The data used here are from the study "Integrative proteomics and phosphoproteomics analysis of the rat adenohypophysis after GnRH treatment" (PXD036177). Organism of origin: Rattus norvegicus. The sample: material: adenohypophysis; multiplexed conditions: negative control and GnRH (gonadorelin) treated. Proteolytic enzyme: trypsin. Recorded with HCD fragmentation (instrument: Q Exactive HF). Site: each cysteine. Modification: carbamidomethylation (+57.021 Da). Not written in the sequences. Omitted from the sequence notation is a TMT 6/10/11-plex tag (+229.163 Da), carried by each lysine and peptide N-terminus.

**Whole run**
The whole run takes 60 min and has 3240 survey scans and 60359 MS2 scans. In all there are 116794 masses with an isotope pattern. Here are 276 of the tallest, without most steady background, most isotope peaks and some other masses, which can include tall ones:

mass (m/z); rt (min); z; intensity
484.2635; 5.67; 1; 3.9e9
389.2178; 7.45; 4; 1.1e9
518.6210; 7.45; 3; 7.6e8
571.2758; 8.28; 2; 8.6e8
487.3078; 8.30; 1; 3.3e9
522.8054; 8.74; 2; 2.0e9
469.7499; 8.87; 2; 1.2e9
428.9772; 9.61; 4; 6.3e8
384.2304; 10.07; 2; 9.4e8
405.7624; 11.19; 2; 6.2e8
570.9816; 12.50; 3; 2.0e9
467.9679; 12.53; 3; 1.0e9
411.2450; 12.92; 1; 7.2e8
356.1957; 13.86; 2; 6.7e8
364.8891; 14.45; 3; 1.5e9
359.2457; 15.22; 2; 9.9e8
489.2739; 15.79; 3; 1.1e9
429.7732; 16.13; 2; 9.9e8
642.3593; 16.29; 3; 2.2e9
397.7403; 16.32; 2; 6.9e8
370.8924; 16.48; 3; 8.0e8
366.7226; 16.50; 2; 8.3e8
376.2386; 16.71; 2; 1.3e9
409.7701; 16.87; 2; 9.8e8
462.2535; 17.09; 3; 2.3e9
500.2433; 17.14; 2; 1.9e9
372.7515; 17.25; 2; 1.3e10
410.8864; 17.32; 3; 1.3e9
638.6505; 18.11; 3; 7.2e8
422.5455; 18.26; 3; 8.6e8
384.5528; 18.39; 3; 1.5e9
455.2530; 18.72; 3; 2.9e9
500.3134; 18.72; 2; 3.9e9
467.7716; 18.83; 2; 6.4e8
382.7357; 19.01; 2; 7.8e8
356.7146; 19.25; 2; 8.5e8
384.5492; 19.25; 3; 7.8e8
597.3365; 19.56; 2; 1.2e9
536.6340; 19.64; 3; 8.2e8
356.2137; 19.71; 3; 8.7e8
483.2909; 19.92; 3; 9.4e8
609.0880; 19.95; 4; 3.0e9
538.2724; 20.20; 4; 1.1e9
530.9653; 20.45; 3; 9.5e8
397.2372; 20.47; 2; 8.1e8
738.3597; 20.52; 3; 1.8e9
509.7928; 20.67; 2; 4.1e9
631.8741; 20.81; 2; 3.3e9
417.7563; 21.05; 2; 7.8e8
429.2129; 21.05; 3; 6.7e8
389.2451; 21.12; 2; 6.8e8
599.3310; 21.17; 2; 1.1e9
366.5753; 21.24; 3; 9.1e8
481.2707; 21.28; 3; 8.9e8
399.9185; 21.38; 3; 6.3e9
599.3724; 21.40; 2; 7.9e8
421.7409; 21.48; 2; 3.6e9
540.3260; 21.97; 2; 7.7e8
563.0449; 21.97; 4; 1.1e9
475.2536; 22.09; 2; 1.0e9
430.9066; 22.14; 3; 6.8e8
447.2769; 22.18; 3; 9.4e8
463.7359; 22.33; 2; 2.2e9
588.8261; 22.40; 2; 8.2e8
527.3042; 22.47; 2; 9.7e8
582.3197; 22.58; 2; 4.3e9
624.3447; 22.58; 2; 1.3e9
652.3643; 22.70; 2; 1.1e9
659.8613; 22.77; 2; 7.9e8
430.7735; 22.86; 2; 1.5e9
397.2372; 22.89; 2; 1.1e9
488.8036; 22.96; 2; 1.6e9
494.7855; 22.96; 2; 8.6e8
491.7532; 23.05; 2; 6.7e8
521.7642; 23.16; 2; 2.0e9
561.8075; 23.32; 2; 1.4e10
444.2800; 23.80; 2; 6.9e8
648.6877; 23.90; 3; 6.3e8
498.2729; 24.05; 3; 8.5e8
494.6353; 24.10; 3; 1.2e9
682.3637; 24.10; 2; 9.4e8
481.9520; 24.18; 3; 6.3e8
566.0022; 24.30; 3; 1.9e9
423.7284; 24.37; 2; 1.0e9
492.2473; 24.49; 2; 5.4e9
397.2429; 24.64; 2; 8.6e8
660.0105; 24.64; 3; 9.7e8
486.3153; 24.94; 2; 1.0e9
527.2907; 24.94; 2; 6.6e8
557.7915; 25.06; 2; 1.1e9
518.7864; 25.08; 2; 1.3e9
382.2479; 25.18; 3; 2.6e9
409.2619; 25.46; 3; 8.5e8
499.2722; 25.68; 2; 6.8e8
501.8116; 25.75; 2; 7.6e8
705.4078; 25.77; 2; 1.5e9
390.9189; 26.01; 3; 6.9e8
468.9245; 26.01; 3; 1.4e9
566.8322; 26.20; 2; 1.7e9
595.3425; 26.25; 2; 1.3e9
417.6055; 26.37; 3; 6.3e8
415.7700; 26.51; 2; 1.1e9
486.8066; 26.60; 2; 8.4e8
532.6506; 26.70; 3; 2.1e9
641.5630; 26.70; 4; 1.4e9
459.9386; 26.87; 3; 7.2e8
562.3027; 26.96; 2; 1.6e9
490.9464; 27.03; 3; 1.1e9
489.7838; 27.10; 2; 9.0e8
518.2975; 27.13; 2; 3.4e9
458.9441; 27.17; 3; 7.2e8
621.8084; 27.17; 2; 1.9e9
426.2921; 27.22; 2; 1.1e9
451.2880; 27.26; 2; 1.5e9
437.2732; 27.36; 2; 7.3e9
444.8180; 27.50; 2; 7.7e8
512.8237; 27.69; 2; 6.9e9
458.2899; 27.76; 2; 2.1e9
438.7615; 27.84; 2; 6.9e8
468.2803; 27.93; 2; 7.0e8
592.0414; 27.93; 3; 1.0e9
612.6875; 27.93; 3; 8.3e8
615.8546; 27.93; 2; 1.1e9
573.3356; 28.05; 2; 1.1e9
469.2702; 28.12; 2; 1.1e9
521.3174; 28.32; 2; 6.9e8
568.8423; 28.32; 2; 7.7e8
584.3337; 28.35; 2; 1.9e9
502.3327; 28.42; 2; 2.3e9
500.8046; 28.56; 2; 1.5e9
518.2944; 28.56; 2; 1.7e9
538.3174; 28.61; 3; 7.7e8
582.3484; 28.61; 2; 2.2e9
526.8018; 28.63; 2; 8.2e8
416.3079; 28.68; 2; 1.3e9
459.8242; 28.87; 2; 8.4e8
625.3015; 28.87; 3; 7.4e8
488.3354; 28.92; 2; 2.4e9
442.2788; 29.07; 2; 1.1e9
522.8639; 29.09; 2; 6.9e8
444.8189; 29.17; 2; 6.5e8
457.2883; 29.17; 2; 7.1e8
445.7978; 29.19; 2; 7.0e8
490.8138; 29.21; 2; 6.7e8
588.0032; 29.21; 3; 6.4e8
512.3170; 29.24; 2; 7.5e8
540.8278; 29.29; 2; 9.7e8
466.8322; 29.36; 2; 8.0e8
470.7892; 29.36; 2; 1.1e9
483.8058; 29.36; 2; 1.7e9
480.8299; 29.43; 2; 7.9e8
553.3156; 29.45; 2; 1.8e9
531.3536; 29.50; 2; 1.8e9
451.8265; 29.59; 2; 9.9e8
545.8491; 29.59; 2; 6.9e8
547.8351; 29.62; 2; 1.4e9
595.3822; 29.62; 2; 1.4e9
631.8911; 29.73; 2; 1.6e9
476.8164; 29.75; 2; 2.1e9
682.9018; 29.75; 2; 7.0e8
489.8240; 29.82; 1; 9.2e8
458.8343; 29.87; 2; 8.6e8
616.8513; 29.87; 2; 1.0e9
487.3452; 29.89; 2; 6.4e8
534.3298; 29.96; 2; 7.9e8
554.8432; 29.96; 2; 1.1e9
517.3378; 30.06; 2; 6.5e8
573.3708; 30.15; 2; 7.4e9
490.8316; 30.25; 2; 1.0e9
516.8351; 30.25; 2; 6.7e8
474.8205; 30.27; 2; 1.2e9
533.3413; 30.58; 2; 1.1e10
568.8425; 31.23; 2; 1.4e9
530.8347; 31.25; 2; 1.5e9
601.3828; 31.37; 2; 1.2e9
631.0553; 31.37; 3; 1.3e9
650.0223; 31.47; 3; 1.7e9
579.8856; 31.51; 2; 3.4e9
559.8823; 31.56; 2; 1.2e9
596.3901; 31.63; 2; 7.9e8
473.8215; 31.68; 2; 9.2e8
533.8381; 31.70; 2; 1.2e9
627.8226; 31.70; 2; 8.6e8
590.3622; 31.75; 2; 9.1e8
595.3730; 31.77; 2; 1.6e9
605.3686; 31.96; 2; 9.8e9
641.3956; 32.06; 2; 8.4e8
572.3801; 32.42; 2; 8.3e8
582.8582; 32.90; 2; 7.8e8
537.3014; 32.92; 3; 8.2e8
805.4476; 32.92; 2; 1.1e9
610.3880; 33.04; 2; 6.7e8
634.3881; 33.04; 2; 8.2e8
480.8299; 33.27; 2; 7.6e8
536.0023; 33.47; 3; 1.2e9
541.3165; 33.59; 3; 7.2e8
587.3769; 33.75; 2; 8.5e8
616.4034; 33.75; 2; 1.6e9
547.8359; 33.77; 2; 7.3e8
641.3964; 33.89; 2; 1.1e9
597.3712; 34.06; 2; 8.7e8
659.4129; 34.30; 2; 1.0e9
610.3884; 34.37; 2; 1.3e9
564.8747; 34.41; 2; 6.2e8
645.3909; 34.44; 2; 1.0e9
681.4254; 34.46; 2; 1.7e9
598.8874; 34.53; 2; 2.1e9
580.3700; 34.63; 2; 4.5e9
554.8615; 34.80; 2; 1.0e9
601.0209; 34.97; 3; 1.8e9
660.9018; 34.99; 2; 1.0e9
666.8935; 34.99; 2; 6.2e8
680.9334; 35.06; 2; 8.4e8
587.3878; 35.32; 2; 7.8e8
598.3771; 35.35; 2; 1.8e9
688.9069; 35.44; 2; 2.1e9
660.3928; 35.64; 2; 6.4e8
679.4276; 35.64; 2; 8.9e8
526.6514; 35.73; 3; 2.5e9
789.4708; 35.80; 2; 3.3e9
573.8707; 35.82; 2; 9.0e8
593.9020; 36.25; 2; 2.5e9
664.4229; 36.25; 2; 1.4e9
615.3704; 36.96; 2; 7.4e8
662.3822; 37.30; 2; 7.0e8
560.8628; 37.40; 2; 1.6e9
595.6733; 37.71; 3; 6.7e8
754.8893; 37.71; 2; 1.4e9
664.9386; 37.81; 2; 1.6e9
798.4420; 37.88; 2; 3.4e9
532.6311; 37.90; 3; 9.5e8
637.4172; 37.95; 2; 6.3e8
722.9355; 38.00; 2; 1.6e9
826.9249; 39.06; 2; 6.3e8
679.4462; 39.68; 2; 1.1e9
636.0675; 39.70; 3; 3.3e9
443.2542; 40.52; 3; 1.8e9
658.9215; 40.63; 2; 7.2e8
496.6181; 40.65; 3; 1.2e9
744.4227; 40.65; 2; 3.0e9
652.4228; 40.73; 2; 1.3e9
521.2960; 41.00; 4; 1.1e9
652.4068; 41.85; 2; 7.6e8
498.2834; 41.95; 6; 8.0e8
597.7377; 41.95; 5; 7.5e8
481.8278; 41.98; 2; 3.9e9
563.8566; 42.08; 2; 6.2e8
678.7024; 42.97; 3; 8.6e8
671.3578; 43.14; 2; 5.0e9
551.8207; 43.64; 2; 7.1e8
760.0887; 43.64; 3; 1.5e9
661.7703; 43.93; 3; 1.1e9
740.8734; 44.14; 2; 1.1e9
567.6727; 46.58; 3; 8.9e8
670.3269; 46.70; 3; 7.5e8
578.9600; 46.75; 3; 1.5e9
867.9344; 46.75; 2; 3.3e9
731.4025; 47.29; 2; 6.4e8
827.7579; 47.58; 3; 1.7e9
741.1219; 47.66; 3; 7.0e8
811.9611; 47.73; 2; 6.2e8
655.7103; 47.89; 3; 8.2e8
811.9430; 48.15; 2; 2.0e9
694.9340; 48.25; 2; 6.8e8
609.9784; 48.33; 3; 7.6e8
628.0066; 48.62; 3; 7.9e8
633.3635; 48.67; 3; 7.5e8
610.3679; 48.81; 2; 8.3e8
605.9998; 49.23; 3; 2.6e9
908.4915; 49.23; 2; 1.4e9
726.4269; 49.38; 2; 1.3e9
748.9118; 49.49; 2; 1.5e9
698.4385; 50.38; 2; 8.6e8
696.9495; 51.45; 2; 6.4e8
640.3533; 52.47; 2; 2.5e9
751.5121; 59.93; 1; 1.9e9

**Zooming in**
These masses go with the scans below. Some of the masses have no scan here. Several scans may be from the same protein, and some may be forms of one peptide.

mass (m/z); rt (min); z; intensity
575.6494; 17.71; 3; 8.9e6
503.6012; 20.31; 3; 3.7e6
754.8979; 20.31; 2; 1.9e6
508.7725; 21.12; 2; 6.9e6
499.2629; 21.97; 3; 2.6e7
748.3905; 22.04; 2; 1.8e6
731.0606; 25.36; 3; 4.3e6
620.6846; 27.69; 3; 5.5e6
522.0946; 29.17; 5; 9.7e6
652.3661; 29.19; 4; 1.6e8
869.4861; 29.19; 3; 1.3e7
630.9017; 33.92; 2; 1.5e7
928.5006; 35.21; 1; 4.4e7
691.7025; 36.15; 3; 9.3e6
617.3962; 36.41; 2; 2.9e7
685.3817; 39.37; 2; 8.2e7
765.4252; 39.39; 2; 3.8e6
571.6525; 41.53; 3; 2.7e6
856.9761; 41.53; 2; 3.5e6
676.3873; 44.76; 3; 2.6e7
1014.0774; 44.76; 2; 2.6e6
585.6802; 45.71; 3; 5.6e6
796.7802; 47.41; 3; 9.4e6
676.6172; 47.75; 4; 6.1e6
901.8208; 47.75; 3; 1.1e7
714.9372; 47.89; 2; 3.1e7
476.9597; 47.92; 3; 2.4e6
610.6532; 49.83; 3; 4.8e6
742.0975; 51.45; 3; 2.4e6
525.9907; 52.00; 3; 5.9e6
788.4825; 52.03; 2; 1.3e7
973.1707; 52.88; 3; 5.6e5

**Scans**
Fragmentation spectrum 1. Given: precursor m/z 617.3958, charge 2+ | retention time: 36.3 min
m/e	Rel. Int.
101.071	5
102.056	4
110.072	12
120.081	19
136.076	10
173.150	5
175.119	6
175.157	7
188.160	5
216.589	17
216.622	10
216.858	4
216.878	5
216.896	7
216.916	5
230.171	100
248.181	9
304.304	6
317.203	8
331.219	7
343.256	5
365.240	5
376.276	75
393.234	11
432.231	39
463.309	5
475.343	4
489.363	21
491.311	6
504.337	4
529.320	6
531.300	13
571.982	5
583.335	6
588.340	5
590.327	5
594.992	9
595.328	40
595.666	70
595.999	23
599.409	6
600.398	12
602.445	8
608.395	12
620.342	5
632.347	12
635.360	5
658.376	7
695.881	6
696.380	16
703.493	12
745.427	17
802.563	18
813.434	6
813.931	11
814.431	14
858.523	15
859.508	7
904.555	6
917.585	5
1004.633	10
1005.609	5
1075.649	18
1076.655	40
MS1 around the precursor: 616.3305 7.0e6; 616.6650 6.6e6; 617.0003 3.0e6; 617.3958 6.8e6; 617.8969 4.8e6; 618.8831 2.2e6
What each peak is:
ion	m/z
y(1)	376.276
y(2)	489.363
y(3)	602.445
y(4)	703.493
y(5)	802.563
y(6)	917.585
b(1)	317.203
b(2)	432.231
b(3)	531.300
b(4)	632.347
b(5)	745.427
b(6)	858.523
precursor-H2O^2	608.395
intact tag	230.171
Top hit: SDVTLLK
Confidence: 0.99
Competing matches: -
Source protein: UDP-glucose glycoprotein glucosyltransferase 2 (ENSRNOG00000063112, A0A8I6AAP2)

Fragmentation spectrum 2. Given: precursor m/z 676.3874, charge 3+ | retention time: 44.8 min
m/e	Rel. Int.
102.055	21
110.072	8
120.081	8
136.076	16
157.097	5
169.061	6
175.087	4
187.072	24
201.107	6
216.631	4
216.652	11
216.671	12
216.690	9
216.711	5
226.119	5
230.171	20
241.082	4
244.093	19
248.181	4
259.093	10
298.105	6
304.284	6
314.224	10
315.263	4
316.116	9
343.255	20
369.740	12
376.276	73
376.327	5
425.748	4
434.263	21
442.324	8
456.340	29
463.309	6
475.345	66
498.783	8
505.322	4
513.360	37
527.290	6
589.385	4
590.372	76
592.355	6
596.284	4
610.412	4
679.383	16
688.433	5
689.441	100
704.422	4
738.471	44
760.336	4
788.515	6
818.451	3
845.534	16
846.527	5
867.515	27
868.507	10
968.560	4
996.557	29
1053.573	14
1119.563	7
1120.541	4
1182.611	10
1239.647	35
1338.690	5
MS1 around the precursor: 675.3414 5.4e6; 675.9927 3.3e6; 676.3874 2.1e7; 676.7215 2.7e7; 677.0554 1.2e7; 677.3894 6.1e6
What each peak is:
ion	m/z
y(1)	376.276
y(2)	475.345
y(3)	590.372
y(4)	689.441
y(5)	788.515
y(6)	845.534
b(1)	343.255
b(2)	456.340
b(3)	513.360
b(4)	610.412
b(5)	738.471
b(6)	867.515
b(7)	996.557
b(8)	1053.573
b(9)	1182.611
b(10)	1239.647
a(1)	315.263
a(7)	968.560
internal GV	157.097
internal EG-H2O	169.061
internal EG	187.072
internal PQ	226.119
internal EE-H2O	241.082
internal GEG	244.093
internal EE	259.093
internal EEG-H2O	298.105
internal EEG	316.116
imm E	102.055
intact tag	230.171
Top hit: LLGPQEEGEGVVDVK
Confidence: 0.99
Competing matches: -
Source protein: Peroxisomal membrane protein PEX14 (Pex14, Q642G4)

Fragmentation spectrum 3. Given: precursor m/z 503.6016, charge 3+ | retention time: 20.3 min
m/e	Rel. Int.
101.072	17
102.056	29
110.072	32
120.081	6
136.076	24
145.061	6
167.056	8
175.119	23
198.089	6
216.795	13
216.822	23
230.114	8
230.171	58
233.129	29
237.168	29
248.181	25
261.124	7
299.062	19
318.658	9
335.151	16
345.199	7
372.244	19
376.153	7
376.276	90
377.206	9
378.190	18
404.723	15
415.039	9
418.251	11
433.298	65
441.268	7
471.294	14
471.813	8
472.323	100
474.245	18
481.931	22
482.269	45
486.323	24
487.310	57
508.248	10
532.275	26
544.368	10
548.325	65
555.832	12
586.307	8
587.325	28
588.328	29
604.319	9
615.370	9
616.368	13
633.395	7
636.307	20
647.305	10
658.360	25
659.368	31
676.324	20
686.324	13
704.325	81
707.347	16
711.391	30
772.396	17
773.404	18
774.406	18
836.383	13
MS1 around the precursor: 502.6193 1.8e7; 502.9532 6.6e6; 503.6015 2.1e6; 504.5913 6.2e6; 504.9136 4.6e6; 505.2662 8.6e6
What each peak is:
ion	m/z
y(1)	376.276
y(2)^2	237.168
y(3)	544.368
b(1)	377.206
b(2)	508.248
b(3)	636.307
b(4)	707.347
b(5)	836.383
precursor-CH4SO^3	482.269
imm Q	101.072
imm E	102.056
intact tag	230.171
Top hit: M(ox)MQAEEAPK
Confidence: 0.85
Competing matches: -
Source protein: Calcium-transporting ATPase type 2C member 1 (Atp2c1, Q64566)

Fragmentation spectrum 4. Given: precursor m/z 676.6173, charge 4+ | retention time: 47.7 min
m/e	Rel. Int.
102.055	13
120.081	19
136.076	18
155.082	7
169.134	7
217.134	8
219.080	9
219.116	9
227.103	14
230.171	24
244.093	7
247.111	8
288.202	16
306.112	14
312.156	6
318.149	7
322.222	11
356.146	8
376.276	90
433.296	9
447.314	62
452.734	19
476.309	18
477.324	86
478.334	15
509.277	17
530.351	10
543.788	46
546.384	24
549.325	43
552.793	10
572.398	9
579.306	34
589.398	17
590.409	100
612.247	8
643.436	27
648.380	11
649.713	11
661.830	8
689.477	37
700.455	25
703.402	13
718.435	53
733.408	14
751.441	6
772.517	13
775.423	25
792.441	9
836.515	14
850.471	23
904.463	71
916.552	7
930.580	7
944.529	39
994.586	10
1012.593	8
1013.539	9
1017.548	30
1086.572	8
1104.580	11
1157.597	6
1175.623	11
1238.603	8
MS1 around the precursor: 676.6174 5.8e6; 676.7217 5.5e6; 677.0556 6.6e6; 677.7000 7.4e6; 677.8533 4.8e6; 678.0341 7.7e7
What each peak is:
ion	m/z
y(1)	376.276
y(2)	447.314
y(3)	546.384
y(4)	643.436
y(4)^2	322.222
y(5)	700.455
y(8)	1012.593
b(2)	476.309
b(3)	589.398
b(4)	718.435
b(6)	944.529
y(8)-H2O	994.586
internal EPE	356.146
imm E	102.055
imm F	120.081
intact tag	230.171
Top hit: FVLEPEPFSGASNSPSQGPVAK
Confidence: 0.90
Competing matches: -
Source protein: UDP-glucose glycoprotein glucosyltransferase 2 (ENSRNOG00000063112, A0A8I6AAP2)

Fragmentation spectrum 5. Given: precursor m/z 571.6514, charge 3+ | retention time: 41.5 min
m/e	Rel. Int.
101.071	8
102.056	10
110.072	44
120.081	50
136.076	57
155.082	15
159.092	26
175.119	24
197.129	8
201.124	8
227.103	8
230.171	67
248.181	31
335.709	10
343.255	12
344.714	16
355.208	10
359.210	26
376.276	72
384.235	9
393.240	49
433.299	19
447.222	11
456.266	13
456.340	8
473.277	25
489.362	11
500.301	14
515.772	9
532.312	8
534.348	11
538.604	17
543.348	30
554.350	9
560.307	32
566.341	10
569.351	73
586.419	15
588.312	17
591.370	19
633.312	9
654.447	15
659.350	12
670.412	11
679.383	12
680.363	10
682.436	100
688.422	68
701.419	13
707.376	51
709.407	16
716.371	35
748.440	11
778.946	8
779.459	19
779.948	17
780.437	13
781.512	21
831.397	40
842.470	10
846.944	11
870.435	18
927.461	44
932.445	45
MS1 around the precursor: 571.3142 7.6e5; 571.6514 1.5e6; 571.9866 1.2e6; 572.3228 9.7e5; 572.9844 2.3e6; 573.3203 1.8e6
What each peak is:
ion	m/z
y(1)	175.119
y(5)	588.312
y(6)	659.350
y(7)	716.371
y(8)	831.397
y(9)	932.445
b(1)	359.210
b(2)	456.266
b(3)	569.351
b(4)	682.436
b(5)	781.512
imm E	102.056
intact tag	230.171
Top hit: EPLLVTN(deam)GADNALR
Confidence: 0.99
Competing matches: -
Source protein: WD repeat domain 36 (Wdr36, F1MA04)
Apparently also in the isolation window: GCLFYGPPGTGK, 3+, precursor 571.31. Ions: y(1) 376.276, y(2) 433.299, b(2) 447.222, y(3) 534.348, b(3) 560.307, y(4) 591.370, y(5) 688.422, b(4) 707.376, b(5) 870.435, b(6) 927.461

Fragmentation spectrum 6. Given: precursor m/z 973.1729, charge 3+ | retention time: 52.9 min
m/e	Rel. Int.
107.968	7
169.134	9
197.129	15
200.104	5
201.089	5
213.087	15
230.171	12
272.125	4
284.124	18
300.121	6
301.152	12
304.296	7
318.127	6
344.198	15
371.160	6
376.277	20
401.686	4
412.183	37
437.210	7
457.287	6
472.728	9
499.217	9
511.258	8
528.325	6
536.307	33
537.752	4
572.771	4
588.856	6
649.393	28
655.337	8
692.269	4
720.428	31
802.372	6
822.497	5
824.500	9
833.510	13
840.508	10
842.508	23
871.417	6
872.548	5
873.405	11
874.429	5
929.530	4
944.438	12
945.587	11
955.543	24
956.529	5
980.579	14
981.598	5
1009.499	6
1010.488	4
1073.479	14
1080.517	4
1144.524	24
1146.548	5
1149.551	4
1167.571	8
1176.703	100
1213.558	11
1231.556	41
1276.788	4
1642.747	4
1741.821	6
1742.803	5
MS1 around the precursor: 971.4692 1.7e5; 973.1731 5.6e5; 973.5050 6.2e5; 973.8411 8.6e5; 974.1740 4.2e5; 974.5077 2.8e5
What each peak is:
ion	m/z
y(1)	376.277
y(2)	536.307
y(3)	649.393
y(4)	720.428
y(5)	833.510
y(6)	980.579
y(8)	1176.703
y(8)^2	588.856
b(3)	655.337
b(4)	802.372
b(5)	873.405
b(6)	944.438
b(7)	1073.479
b(8)	1144.524
b(9)	1231.556
b(13)	1642.747
b(14)	1741.821
b(8)-CH4SO	1080.517
b(9)-H2O	1213.558
internal VP-CO	169.134
internal VP	197.129
internal AQ	200.104
internal AE	201.089
internal PD	213.087
internal AAE	272.125
internal PDA	284.124
internal SPD	300.121
internal PVF	344.198
internal ASPD	371.160
internal PDAQ	412.183
intact tag	230.171
Top hit: FYDM(ox)AAEASPDAQVPVFLALCK
Confidence: 0.99
Competing matches: -
Source protein: Protein sel-1 homolog 1 (Sel1l, Q80Z70)

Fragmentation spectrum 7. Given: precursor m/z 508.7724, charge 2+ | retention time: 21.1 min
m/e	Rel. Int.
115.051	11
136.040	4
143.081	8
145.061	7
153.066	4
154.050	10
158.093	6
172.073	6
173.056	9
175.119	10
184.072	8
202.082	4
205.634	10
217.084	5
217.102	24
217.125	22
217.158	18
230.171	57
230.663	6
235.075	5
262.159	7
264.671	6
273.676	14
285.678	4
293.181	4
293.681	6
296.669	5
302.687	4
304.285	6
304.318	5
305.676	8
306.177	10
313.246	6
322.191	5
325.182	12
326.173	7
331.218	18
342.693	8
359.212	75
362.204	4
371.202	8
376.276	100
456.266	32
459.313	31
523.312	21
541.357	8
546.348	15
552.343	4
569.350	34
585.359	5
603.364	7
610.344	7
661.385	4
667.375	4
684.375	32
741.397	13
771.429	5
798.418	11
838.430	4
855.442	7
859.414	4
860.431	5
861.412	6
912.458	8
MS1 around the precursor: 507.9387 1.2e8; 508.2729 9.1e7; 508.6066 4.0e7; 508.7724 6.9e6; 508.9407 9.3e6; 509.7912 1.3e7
What each peak is: none made
Top hit: not identified

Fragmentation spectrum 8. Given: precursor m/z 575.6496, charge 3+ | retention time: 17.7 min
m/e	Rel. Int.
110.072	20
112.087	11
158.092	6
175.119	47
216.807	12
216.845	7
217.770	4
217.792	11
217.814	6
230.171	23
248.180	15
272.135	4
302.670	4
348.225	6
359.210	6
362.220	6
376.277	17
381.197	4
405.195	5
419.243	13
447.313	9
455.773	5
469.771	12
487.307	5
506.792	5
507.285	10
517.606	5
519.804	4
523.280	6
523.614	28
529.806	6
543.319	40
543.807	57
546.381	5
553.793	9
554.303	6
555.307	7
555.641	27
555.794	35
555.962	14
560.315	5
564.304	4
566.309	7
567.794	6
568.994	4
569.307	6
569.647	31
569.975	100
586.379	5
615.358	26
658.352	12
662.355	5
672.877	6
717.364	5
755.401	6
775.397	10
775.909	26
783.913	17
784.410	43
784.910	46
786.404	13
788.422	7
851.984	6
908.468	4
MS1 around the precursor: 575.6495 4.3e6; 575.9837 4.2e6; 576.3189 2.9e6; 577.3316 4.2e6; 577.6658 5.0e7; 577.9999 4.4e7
What each peak is: none made
Top hit: no confident match

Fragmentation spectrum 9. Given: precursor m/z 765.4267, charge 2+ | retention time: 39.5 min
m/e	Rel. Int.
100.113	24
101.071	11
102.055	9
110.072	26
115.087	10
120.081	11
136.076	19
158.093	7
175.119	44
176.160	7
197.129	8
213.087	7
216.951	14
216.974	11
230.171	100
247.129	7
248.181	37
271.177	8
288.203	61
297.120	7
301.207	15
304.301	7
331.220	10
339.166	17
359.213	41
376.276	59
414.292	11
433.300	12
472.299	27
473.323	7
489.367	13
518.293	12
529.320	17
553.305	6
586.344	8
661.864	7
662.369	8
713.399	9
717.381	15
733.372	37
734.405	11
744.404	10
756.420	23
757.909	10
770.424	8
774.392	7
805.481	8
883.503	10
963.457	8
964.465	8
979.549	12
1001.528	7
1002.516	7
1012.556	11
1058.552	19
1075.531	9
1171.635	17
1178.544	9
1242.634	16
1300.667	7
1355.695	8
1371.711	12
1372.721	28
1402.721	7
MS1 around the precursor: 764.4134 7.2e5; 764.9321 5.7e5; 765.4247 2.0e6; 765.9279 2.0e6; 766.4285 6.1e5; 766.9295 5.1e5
What each peak is:
ion	m/z
y(1)	175.119
y(2)	288.203
y(4)	518.293
y(9)	1001.528
y(10)	1058.552
y(11)	1171.635
b(1)	359.213
b(2)	472.299
b(3)	529.320
b(5)	713.399
b(6)	770.424
b(7)	883.503
b(8)	1012.556
b(10)	1242.634
y(1)-NH3	158.093
y(2)-NH3	271.177
a(1)	331.220
precursor-H2O^2	756.420
imm E	102.055
intact tag	230.171
Top hit: ELGPSGIETELR
Confidence: 0.99
Competing matches: -
Source protein: WD repeat domain 36 (Wdr36, F1MA04)

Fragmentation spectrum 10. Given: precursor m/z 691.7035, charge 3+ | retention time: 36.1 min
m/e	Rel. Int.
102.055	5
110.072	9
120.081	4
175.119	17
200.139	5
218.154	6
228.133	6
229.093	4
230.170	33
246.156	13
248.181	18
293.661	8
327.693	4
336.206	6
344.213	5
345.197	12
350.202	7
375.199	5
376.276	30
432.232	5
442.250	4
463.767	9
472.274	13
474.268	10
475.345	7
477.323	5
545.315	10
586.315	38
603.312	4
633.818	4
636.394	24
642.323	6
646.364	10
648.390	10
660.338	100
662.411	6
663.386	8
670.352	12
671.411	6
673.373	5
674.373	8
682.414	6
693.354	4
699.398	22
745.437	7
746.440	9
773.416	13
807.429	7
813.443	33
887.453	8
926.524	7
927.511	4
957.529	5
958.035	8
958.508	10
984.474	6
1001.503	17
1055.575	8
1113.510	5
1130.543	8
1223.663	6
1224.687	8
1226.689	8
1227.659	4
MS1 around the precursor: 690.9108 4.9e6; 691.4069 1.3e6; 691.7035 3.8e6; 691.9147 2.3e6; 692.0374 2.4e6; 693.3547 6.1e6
What each peak is: none made
Top hit: unknown

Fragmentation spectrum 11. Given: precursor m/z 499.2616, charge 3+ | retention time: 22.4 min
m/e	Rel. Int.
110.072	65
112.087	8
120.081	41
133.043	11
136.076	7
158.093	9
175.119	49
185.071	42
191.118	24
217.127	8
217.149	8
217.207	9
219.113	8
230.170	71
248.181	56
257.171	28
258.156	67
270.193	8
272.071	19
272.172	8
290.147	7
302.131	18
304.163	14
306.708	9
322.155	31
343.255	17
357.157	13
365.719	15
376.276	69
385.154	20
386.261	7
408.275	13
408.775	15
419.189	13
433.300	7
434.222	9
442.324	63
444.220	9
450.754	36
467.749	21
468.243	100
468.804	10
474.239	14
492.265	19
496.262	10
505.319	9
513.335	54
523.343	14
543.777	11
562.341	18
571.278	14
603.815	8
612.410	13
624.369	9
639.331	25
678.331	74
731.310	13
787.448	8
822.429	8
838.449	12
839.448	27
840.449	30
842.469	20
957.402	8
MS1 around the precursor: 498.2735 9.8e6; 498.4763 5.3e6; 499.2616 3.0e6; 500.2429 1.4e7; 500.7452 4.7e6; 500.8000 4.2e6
What each peak is:
ion	m/z
y(1)	175.119
y(3)	434.222
y(4)	571.278
y(5)	731.310
y(7)	957.402
b(1)	343.255
b(2)	442.324
y(1)-NH3	158.093
imm H	110.072
imm R-NH3	112.087
imm C(cam)	133.043
intact tag	230.170
Top hit: LVPPECHCVR
Confidence: 0.99
Competing matches: -
Source protein: Calcium-transporting ATPase type 2C member 1 (Atp2c1, Q64566)

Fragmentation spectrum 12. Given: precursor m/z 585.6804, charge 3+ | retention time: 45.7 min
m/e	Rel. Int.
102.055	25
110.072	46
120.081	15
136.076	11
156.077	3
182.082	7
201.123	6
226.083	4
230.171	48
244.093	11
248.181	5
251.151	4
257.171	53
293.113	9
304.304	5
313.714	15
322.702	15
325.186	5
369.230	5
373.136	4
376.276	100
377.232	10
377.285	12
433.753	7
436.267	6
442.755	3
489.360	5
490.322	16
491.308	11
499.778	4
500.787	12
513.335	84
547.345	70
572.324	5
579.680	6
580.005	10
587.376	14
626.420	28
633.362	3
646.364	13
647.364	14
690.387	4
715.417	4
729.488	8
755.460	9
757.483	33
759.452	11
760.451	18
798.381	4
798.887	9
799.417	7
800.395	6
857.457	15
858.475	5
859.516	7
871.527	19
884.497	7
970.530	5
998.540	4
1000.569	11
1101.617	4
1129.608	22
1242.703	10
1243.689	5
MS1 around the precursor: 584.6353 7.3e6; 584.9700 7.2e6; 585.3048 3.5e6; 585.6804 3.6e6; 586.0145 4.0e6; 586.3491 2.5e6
What each peak is:
ion	m/z
y(1)	376.276
y(2)	513.335
y(2)^2	257.171
y(3)	626.420
y(3)^2	313.714
y(4)	755.460
y(5)	884.497
y(5)^2	442.755
y(6)	998.540
y(6)^2	499.778
y(9)^2	633.362
b(2)	490.322
b(3)	547.345
b(5)	757.483
b(6)	871.527
b(7)	1000.569
b(8)	1129.608
b(9)	1242.703
b(10)^2	690.387
y(4)-H2O^2	369.230
y(5)-H2O^2	433.753
a(5)	729.488
a(8)	1101.617
precursor-H2O^3	579.680
precursor-NH3^3	580.005
internal NE-H2O	226.083
internal NE	244.093
internal LH	251.151
internal PLN	325.186
internal NEE	373.136
imm E	102.055
imm H	110.072
imm F	120.081
intact tag	230.171
Top hit: FLGPLNEELHK
Confidence: 0.99
Competing matches: -
Source protein: UDP-glucose glycoprotein glucosyltransferase 2 (ENSRNOG00000063112, A0A8I6AAP2)

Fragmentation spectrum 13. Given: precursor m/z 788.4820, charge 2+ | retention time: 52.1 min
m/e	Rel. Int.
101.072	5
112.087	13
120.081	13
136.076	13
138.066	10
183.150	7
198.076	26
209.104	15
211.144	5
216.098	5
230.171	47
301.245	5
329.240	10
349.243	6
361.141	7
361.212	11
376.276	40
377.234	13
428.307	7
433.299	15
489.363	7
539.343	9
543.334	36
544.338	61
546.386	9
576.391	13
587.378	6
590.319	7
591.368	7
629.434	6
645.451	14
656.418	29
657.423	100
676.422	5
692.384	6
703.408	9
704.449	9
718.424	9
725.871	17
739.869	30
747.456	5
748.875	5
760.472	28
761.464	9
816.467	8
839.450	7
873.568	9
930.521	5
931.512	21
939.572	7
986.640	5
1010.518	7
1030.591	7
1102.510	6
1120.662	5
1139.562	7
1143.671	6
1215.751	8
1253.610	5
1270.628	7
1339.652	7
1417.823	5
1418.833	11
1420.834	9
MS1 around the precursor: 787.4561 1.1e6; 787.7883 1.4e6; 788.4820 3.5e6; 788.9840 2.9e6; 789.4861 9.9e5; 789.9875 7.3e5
What each peak is:
ion	m/z
y(1)	376.276
y(2)	433.299
y(3)	546.386
y(4)	645.451
y(5)	760.472
y(6)	873.568
y(7)	986.640
y(9)	1215.751
b(1)	361.212
b(3)	590.319
b(4)	703.408
b(6)	931.512
b(7)	1030.591
b(8)	1143.671
imm Q	101.072
intact tag	230.171
Top hit: MTQLLDVLGK
Confidence: 0.99
Competing matches: -
Source protein: UDP-glucose glycoprotein glucosyltransferase 2 (ENSRNOG00000063112, A0A8I6AAP2)

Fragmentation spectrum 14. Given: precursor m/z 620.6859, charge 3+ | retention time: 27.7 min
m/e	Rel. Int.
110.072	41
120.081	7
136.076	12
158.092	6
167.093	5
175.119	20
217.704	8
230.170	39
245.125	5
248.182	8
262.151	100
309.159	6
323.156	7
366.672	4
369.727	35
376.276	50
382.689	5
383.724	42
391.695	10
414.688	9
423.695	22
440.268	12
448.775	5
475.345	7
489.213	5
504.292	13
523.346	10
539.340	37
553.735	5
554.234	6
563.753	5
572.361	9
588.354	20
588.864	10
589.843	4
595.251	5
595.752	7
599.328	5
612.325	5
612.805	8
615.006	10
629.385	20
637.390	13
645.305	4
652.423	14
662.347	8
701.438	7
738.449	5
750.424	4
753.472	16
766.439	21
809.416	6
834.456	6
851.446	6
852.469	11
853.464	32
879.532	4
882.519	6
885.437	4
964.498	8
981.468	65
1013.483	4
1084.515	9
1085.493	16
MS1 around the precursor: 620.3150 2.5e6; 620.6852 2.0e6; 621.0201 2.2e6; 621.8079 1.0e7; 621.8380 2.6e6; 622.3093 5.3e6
What each peak is:
ion	m/z
y(1)	376.276
y(2)	523.346
y(3)	637.390
y(5)	853.464
b(3)	572.361
b(4)	629.385
b(5)	766.439
b(5)^2	383.724
b(6)	879.532
b(6)^2	440.268
b(7)^2	504.292
b(9)^2	612.325
y(6)-NH3	964.498
a(5)	738.449
precursor-NH3^3	615.006
imm H	110.072
imm F	120.081
intact tag	230.170
Top hit: TIQGHLQSENFK
Confidence: 0.98
Competing matches: -
Source protein: U2 snRNP-associated SURP motif-containing protein (U2surp, A0A8I5ZXP5)

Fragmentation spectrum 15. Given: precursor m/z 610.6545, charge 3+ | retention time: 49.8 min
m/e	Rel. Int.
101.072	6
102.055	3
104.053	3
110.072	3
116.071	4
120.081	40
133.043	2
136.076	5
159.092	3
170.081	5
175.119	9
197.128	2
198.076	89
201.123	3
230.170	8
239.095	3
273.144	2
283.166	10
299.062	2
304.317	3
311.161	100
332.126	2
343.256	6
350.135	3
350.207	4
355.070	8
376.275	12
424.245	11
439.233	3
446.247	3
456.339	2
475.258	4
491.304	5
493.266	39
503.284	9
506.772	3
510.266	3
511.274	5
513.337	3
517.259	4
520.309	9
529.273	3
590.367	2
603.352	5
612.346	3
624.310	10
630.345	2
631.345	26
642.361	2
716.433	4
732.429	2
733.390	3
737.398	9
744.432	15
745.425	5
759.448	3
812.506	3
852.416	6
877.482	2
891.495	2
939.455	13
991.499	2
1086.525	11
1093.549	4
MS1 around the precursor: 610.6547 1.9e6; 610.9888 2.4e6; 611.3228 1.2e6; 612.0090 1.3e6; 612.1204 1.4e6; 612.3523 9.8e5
What each peak is:
ion	m/z
y(1)	175.119
y(3)	439.233
y(4)	510.266
y(5)	624.310
y(6)	737.398
y(7)	852.416
y(8)	939.455
y(9)	1086.525
b(1)	343.256
b(2)	503.284
b(3)	631.345
b(4)	744.432
b(5)	891.495
b(7)	1093.549
a(3)	603.352
a(4)	716.433
internal FSD-H2O	332.126
internal FSD	350.135
imm Q	101.072
imm F	120.081
imm C(cam)	133.043
imm Y	136.076
intact tag	230.170
Top hit: LCQIFSDLNATYR
Confidence: 0.99
Competing matches: -
Source protein: U2 snRNP-associated SURP motif-containing protein (U2surp, A0A8I5ZXP5)

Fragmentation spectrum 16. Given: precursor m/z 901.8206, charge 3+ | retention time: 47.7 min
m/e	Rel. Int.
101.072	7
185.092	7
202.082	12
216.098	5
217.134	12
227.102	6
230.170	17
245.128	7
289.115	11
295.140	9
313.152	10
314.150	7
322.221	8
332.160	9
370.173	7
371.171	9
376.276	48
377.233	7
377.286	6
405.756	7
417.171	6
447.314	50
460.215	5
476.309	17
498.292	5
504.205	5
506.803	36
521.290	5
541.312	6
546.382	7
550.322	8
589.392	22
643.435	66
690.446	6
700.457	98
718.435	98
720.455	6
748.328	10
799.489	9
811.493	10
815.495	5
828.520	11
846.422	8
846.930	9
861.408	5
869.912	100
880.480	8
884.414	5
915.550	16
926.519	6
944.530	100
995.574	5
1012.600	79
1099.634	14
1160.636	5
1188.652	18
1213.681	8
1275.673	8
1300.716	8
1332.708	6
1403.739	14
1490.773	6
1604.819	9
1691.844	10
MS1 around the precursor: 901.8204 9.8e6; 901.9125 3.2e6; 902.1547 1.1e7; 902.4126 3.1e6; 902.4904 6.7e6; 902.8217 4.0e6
The same neutral mass as scan 4, in a different charge state and at about the same time. Shared peaks include scan 4's b(6), y(1), y(2), y(3), y(4), y(4)^2, y(5) and y(8).
What each peak is:
ion	m/z
y(1)	376.276
y(2)	447.314
y(3)	546.382
y(4)	643.435
y(4)^2	322.221
y(5)	700.457
y(6)	828.520
y(7)	915.550
y(8)	1012.600
y(8)^2	506.803
y(9)	1099.634
y(9)^2	550.322
y(10)	1213.681
y(11)	1300.716
b(2)	476.309
b(3)	589.392
b(4)	718.435
b(5)	815.495
b(6)	944.530
b(8)	1188.652
b(9)	1275.673
b(10)	1332.708
b(11)	1403.739
b(12)	1490.773
b(13)	1604.819
b(14)	1691.844
y(6)-NH3	811.493
y(8)-NH3	995.574
y(8)-NH3^2	498.292
y(9)-H2O^2	541.312
b(6)-H2O	926.519
internal SP	185.092
internal SN	202.082
internal SQ	216.098
internal PF-CO	217.134
internal EP	227.102
internal PF	245.128
internal SNS	289.115
internal PSQ-H2O	295.140
internal PSQ	313.152
internal PFS-H2O	314.150
internal PFS	332.160
internal PSQG	370.173
imm Q	101.072
intact tag	230.170
Top hit: FVLEPEPFSGASNSPSQGPVAK
Confidence: 0.99
Competing matches: -
Source protein: UDP-glucose glycoprotein glucosyltransferase 2 (ENSRNOG00000063112, A0A8I6AAP2)

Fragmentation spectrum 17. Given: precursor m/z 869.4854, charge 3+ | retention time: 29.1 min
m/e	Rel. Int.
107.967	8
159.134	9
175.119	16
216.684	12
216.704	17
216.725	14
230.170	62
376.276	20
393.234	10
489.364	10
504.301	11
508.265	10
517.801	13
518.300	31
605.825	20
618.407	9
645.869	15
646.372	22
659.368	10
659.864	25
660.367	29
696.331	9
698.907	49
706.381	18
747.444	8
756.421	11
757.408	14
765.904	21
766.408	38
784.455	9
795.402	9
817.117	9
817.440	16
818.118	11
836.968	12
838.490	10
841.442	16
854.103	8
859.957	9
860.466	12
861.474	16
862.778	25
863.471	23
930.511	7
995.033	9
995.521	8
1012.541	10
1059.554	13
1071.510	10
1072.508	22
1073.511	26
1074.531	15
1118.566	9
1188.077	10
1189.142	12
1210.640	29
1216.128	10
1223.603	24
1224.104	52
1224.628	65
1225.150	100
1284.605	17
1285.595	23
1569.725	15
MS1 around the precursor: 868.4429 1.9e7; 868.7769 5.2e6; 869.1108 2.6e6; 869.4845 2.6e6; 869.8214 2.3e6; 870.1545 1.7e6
What each peak is:
ion	m/z
y(1)	376.276
y(2)	489.364
y(3)	618.407
y(4)	747.444
y(7)^2	698.907
y(8)^2	756.421
b(1)	393.234
b(6)	1210.640
b(6)^2	605.825
b(7)^2	784.455
b(9)^2	930.511
b(10)^2	995.033
b(11)^2	1059.554
precursor-H2O^3	863.471
intact tag	230.170
Top hit: YSEKEDKYEEEIK
Confidence: 0.99
Competing matches: -
Source protein: Tropomyosin alpha-4 chain (Tpm4, P09495)

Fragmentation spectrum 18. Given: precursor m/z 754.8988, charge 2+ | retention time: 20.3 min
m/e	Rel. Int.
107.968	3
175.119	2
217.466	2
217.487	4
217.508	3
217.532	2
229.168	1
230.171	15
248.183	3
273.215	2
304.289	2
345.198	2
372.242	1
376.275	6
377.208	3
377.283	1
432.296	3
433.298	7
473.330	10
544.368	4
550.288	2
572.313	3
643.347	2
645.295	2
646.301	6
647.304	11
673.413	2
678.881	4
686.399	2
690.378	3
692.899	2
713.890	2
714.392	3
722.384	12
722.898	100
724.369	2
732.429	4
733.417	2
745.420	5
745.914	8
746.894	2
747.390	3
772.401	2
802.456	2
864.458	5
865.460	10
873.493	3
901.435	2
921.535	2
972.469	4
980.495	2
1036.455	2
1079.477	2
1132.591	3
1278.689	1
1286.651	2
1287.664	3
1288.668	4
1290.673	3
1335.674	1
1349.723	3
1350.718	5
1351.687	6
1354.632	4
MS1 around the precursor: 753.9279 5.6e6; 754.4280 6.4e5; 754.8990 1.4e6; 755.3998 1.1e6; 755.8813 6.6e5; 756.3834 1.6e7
The same neutral mass as scan 3, in a different charge state and at about the same time. Recurring here: scan 3's b(1), y(1) and y(3).
What each peak is:
ion	m/z
y(1)	376.275
y(2)	473.330
y(3)	544.368
y(4)	673.413
y(5)	802.456
y(6)	873.493
y(8)	1132.591
b(1)	377.208
b(3)-CH4SO	572.313
b(4)-CH4SO	643.347
b(6)-CH4SO	901.435
b(7)-CH4SO	972.469
precursor-CH4SO^2	722.898
intact tag	230.171
Top hit: M(ox)MQAEEAPK
Confidence: 0.90
Competing matches: -
Source protein: Calcium-transporting ATPase type 2C member 1 (Atp2c1, Q64566)

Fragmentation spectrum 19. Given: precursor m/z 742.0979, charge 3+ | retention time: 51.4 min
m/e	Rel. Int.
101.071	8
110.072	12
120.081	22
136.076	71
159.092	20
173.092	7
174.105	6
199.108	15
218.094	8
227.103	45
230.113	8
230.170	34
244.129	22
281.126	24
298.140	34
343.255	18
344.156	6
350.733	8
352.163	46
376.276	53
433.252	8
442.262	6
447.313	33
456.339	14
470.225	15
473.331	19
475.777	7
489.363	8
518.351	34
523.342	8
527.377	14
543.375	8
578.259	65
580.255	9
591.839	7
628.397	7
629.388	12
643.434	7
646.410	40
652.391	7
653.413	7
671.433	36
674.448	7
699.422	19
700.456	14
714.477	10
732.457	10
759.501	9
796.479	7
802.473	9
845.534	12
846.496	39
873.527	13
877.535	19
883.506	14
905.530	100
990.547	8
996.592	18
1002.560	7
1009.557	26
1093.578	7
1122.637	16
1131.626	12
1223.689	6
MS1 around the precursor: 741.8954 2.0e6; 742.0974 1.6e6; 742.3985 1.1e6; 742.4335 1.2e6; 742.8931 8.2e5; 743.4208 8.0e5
What each peak is:
ion	m/z
y(1)	376.276
y(2)	447.313
y(3)	518.351
y(4)	646.410
y(5)	759.501
b(3)	527.377
b(4)	674.448
b(6)	846.496
b(7)	1009.557
b(8)	1122.637
b(9)	1223.689
y(4)-H2O	628.397
y(4)-NH3	629.388
internal TQN	344.156
imm Q	101.071
imm F	120.081
imm Y	136.076
intact tag	230.170
Top hit: ALLFGDYLTQNIQAAK
Confidence: 0.98
Competing matches: -
Source protein: Protein sel-1 homolog 1 (Sel1l, Q80Z70)

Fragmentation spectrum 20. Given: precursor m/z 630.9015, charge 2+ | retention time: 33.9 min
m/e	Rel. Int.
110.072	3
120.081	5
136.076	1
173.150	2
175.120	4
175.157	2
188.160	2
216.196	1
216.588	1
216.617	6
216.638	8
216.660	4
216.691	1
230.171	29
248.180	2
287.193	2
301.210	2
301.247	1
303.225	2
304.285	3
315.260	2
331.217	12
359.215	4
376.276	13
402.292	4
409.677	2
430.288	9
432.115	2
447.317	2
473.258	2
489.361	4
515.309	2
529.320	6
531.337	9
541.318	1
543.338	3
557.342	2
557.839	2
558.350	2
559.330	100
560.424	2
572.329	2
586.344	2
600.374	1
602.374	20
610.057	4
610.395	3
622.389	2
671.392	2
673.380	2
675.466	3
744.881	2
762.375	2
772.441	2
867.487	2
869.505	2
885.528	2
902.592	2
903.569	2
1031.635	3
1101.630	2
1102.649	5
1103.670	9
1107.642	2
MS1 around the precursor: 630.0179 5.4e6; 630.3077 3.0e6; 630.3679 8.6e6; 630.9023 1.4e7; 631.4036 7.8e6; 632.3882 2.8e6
What each peak is:
ion	m/z
y(1)	376.276
y(2)	489.361
y(4)	675.466
y(6)	902.592
b(1)	359.215
b(2)	473.258
b(3)	586.344
b(4)	673.380
b(5)	772.441
b(6)	885.528
a(1)	331.217
a(3)	558.350
precursor-NH3^2	622.389
intact tag	230.171
Top hit: ENLSVIK
Confidence: 0.98
Competing matches: -
Source protein: UDP-glucose glycoprotein glucosyltransferase 2 (ENSRNOG00000063112, A0A8I6AAP2)

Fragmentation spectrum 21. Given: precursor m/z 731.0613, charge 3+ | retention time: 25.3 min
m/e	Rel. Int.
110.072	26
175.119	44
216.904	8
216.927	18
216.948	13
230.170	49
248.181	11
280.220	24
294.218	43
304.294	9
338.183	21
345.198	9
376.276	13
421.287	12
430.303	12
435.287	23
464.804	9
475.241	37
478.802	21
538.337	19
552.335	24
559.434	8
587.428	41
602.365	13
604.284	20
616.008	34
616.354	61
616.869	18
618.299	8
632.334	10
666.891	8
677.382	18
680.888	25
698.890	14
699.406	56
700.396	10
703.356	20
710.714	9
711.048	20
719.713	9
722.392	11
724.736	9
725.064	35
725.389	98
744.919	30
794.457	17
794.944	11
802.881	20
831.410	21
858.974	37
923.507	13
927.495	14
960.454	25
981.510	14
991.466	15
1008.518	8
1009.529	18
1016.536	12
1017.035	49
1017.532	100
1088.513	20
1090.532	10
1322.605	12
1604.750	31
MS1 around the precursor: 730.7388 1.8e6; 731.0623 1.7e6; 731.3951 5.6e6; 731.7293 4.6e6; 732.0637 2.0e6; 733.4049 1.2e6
What each peak is:
ion	m/z
y(1)	175.119
y(2)	338.183
y(3)	475.241
y(4)	604.284
y(5)	703.356
y(6)	831.410
y(7)	960.454
y(8)	1088.513
y(9)^2	618.299
y(10)	1322.605
y(13)	1604.750
y(13)^2	802.881
b(1)	587.428
b(1)^2	294.218
b(4)^2	435.287
b(5)^2	478.802
b(6)^2	552.335
b(7)^2	616.354
b(8)^2	680.888
b(9)^2	744.919
b(10)^2	794.457
b(11)^2	858.974
b(12)^2	927.495
a(1)	559.434
precursor-H2O^3	725.064
precursor-NH3^3	725.389
imm H	110.072
intact tag	230.170
Top hit: KPGQSFQEQVEHYR
Confidence: 0.99
Competing matches: -
Source protein: U2 snRNP-associated SURP motif-containing protein (U2surp, A0A8I5ZXP5)

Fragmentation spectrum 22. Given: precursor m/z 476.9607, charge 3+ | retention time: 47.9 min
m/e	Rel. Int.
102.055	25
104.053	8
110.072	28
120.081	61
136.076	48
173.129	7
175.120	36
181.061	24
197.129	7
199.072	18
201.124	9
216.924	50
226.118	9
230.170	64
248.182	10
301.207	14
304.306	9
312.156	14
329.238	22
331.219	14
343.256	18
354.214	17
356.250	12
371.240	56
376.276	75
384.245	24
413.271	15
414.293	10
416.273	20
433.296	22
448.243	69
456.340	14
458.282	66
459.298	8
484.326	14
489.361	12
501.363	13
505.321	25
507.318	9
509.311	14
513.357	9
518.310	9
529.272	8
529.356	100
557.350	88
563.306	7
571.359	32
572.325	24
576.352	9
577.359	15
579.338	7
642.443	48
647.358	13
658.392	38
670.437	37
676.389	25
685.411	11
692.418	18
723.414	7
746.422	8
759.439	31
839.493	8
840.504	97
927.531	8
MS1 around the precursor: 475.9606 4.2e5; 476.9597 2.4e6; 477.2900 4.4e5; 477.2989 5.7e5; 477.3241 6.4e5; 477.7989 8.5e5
What each peak is:
ion	m/z
y(1)	175.120
y(3)	371.240
y(4)	484.326
y(5)	571.359
y(6)	658.392
y(7)	759.439
b(1)	343.256
b(2)	458.282
b(3)	557.350
b(4)	670.437
y(3)-NH3	354.214
b(6)-H2O	840.504
b(7)-H2O	927.531
a(3)	529.356
a(4)	642.443
intact tag	230.170
Top hit: IDVLTSSLPVR
Confidence: 0.99
Competing matches: -
Source protein: UDP-glucose glycoprotein glucosyltransferase 2 (ENSRNOG00000063112, A0A8I6AAP2)

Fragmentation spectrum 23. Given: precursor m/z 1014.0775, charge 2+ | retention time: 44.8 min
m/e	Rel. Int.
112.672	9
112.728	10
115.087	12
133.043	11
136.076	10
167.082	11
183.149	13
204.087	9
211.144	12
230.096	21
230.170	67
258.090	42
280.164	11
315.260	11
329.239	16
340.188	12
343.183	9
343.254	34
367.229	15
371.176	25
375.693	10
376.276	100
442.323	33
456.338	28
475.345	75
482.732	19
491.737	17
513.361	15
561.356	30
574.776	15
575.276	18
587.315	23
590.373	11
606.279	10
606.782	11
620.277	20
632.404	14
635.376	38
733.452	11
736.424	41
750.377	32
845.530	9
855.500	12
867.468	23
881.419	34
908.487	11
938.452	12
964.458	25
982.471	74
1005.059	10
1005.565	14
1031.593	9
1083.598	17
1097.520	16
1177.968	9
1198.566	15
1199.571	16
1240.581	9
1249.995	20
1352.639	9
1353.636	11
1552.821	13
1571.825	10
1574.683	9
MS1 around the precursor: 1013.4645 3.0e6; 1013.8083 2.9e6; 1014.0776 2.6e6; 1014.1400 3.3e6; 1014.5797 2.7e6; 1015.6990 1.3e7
Same neutral mass as scan 2, at another charge and at about the same time. The peaks in common include that scan's b(1), b(2), b(3), y(1), y(2), y(3) and y(6).
What each peak is:
ion	m/z
y(1)	376.276
y(2)	475.345
y(3)	590.373
y(6)	845.530
y(8)	1031.593
y(13)	1571.825
b(1)	343.254
b(2)	456.338
b(3)	513.361
b(13)	1552.821
a(1)	315.260
precursor-NH3^2	1005.565
intact tag	230.170
Top hit: LLGPQEEGEGVVDVK
Confidence: 0.99
Competing matches: -
Source protein: Peroxisomal membrane protein PEX14 (Pex14, Q642G4)

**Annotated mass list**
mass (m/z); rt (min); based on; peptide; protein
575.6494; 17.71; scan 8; unassigned; -
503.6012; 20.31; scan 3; M(ox)MQAEEAPK; Atp2c1
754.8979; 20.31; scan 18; M(ox)MQAEEAPK; Atp2c1
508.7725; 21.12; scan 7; unassigned; -
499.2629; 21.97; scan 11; LVPPECHCVR; Atp2c1
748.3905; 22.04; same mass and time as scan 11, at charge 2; LVPPECHCVR; Atp2c1
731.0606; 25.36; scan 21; KPGQSFQEQVEHYR; U2surp
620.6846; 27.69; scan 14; TIQGHLQSENFK; U2surp
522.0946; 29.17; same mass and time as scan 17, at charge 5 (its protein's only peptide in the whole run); YSEKEDKYEEEIK; Tpm4 (rests on one peptide)
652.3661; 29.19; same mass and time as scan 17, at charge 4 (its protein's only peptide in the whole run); YSEKEDKYEEEIK; Tpm4 (rests on one peptide)
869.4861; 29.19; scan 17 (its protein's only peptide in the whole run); YSEKEDKYEEEIK; Tpm4 (rests on one peptide)
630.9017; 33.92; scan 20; ENLSVIK; UDP-glucose glycoprotein glucosyltransferase 2 (A0A8I6AAP2)
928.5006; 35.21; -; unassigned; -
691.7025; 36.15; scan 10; unassigned; -
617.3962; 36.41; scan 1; SDVTLLK; UDP-glucose glycoprotein glucosyltransferase 2 (A0A8I6AAP2)
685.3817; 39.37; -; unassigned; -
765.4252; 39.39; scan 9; ELGPSGIETELR; Wdr36
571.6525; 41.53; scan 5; EPLLVTN(deam)GADNALR; Wdr36
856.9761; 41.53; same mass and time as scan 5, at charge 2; EPLLVTN(deam)GADNALR; Wdr36
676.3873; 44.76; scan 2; LLGPQEEGEGVVDVK; Pex14
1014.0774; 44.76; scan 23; LLGPQEEGEGVVDVK; Pex14
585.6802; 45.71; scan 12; FLGPLNEELHK; UDP-glucose glycoprotein glucosyltransferase 2 (A0A8I6AAP2)
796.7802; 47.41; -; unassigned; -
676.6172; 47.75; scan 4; FVLEPEPFSGASNSPSQGPVAK; UDP-glucose glycoprotein glucosyltransferase 2 (A0A8I6AAP2)
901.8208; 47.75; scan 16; FVLEPEPFSGASNSPSQGPVAK; UDP-glucose glycoprotein glucosyltransferase 2 (A0A8I6AAP2)
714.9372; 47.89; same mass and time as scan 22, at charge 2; IDVLTSSLPVR; UDP-glucose glycoprotein glucosyltransferase 2 (A0A8I6AAP2)
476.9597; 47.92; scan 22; IDVLTSSLPVR; UDP-glucose glycoprotein glucosyltransferase 2 (A0A8I6AAP2)
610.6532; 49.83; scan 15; LCQIFSDLNATYR; U2surp
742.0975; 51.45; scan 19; ALLFGDYLTQNIQAAK; Sel1l
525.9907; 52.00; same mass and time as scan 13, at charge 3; MTQLLDVLGK; UDP-glucose glycoprotein glucosyltransferase 2 (A0A8I6AAP2)
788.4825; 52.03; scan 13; MTQLLDVLGK; UDP-glucose glycoprotein glucosyltransferase 2 (A0A8I6AAP2)
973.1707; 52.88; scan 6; FYDM(ox)AAEASPDAQVPVFLALCK; Sel1l

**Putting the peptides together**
- Scans 1, 4, 12, 13, 16, 20 and 22: 6 peptides of UDP-glucose glycoprotein glucosyltransferase 2 (ENSRNOG00000063112, A0A8I6AAP2). These scans cover residues 885-895, 934-944, 948-961, 987-996 and 1023-1044 of its 1519 residues.
- Scans 3, 11 and 18: 2 peptides of Calcium-transporting ATPase type 2C member 1 (Atp2c1, Q64566). These scans cover residues 134-143 and 247-255 of its 919 residues.
- Scans 5 and 9: 2 peptides of WD repeat domain 36 (Wdr36, F1MA04). These scans cover residues 292-305 and 796-807 of its 898 residues.
- Scans 6 and 19: 2 peptides of Protein sel-1 homolog 1 (Sel1l, Q80Z70). These scans cover residues 228-243 and 690-711 of its 794 residues.
- Scans 14, 15 and 21: 3 peptides of U2 snRNP-associated SURP motif-containing protein (U2surp, A0A8I5ZXP5). These scans cover residues 623-647 and 866-879 of its 1029 residues.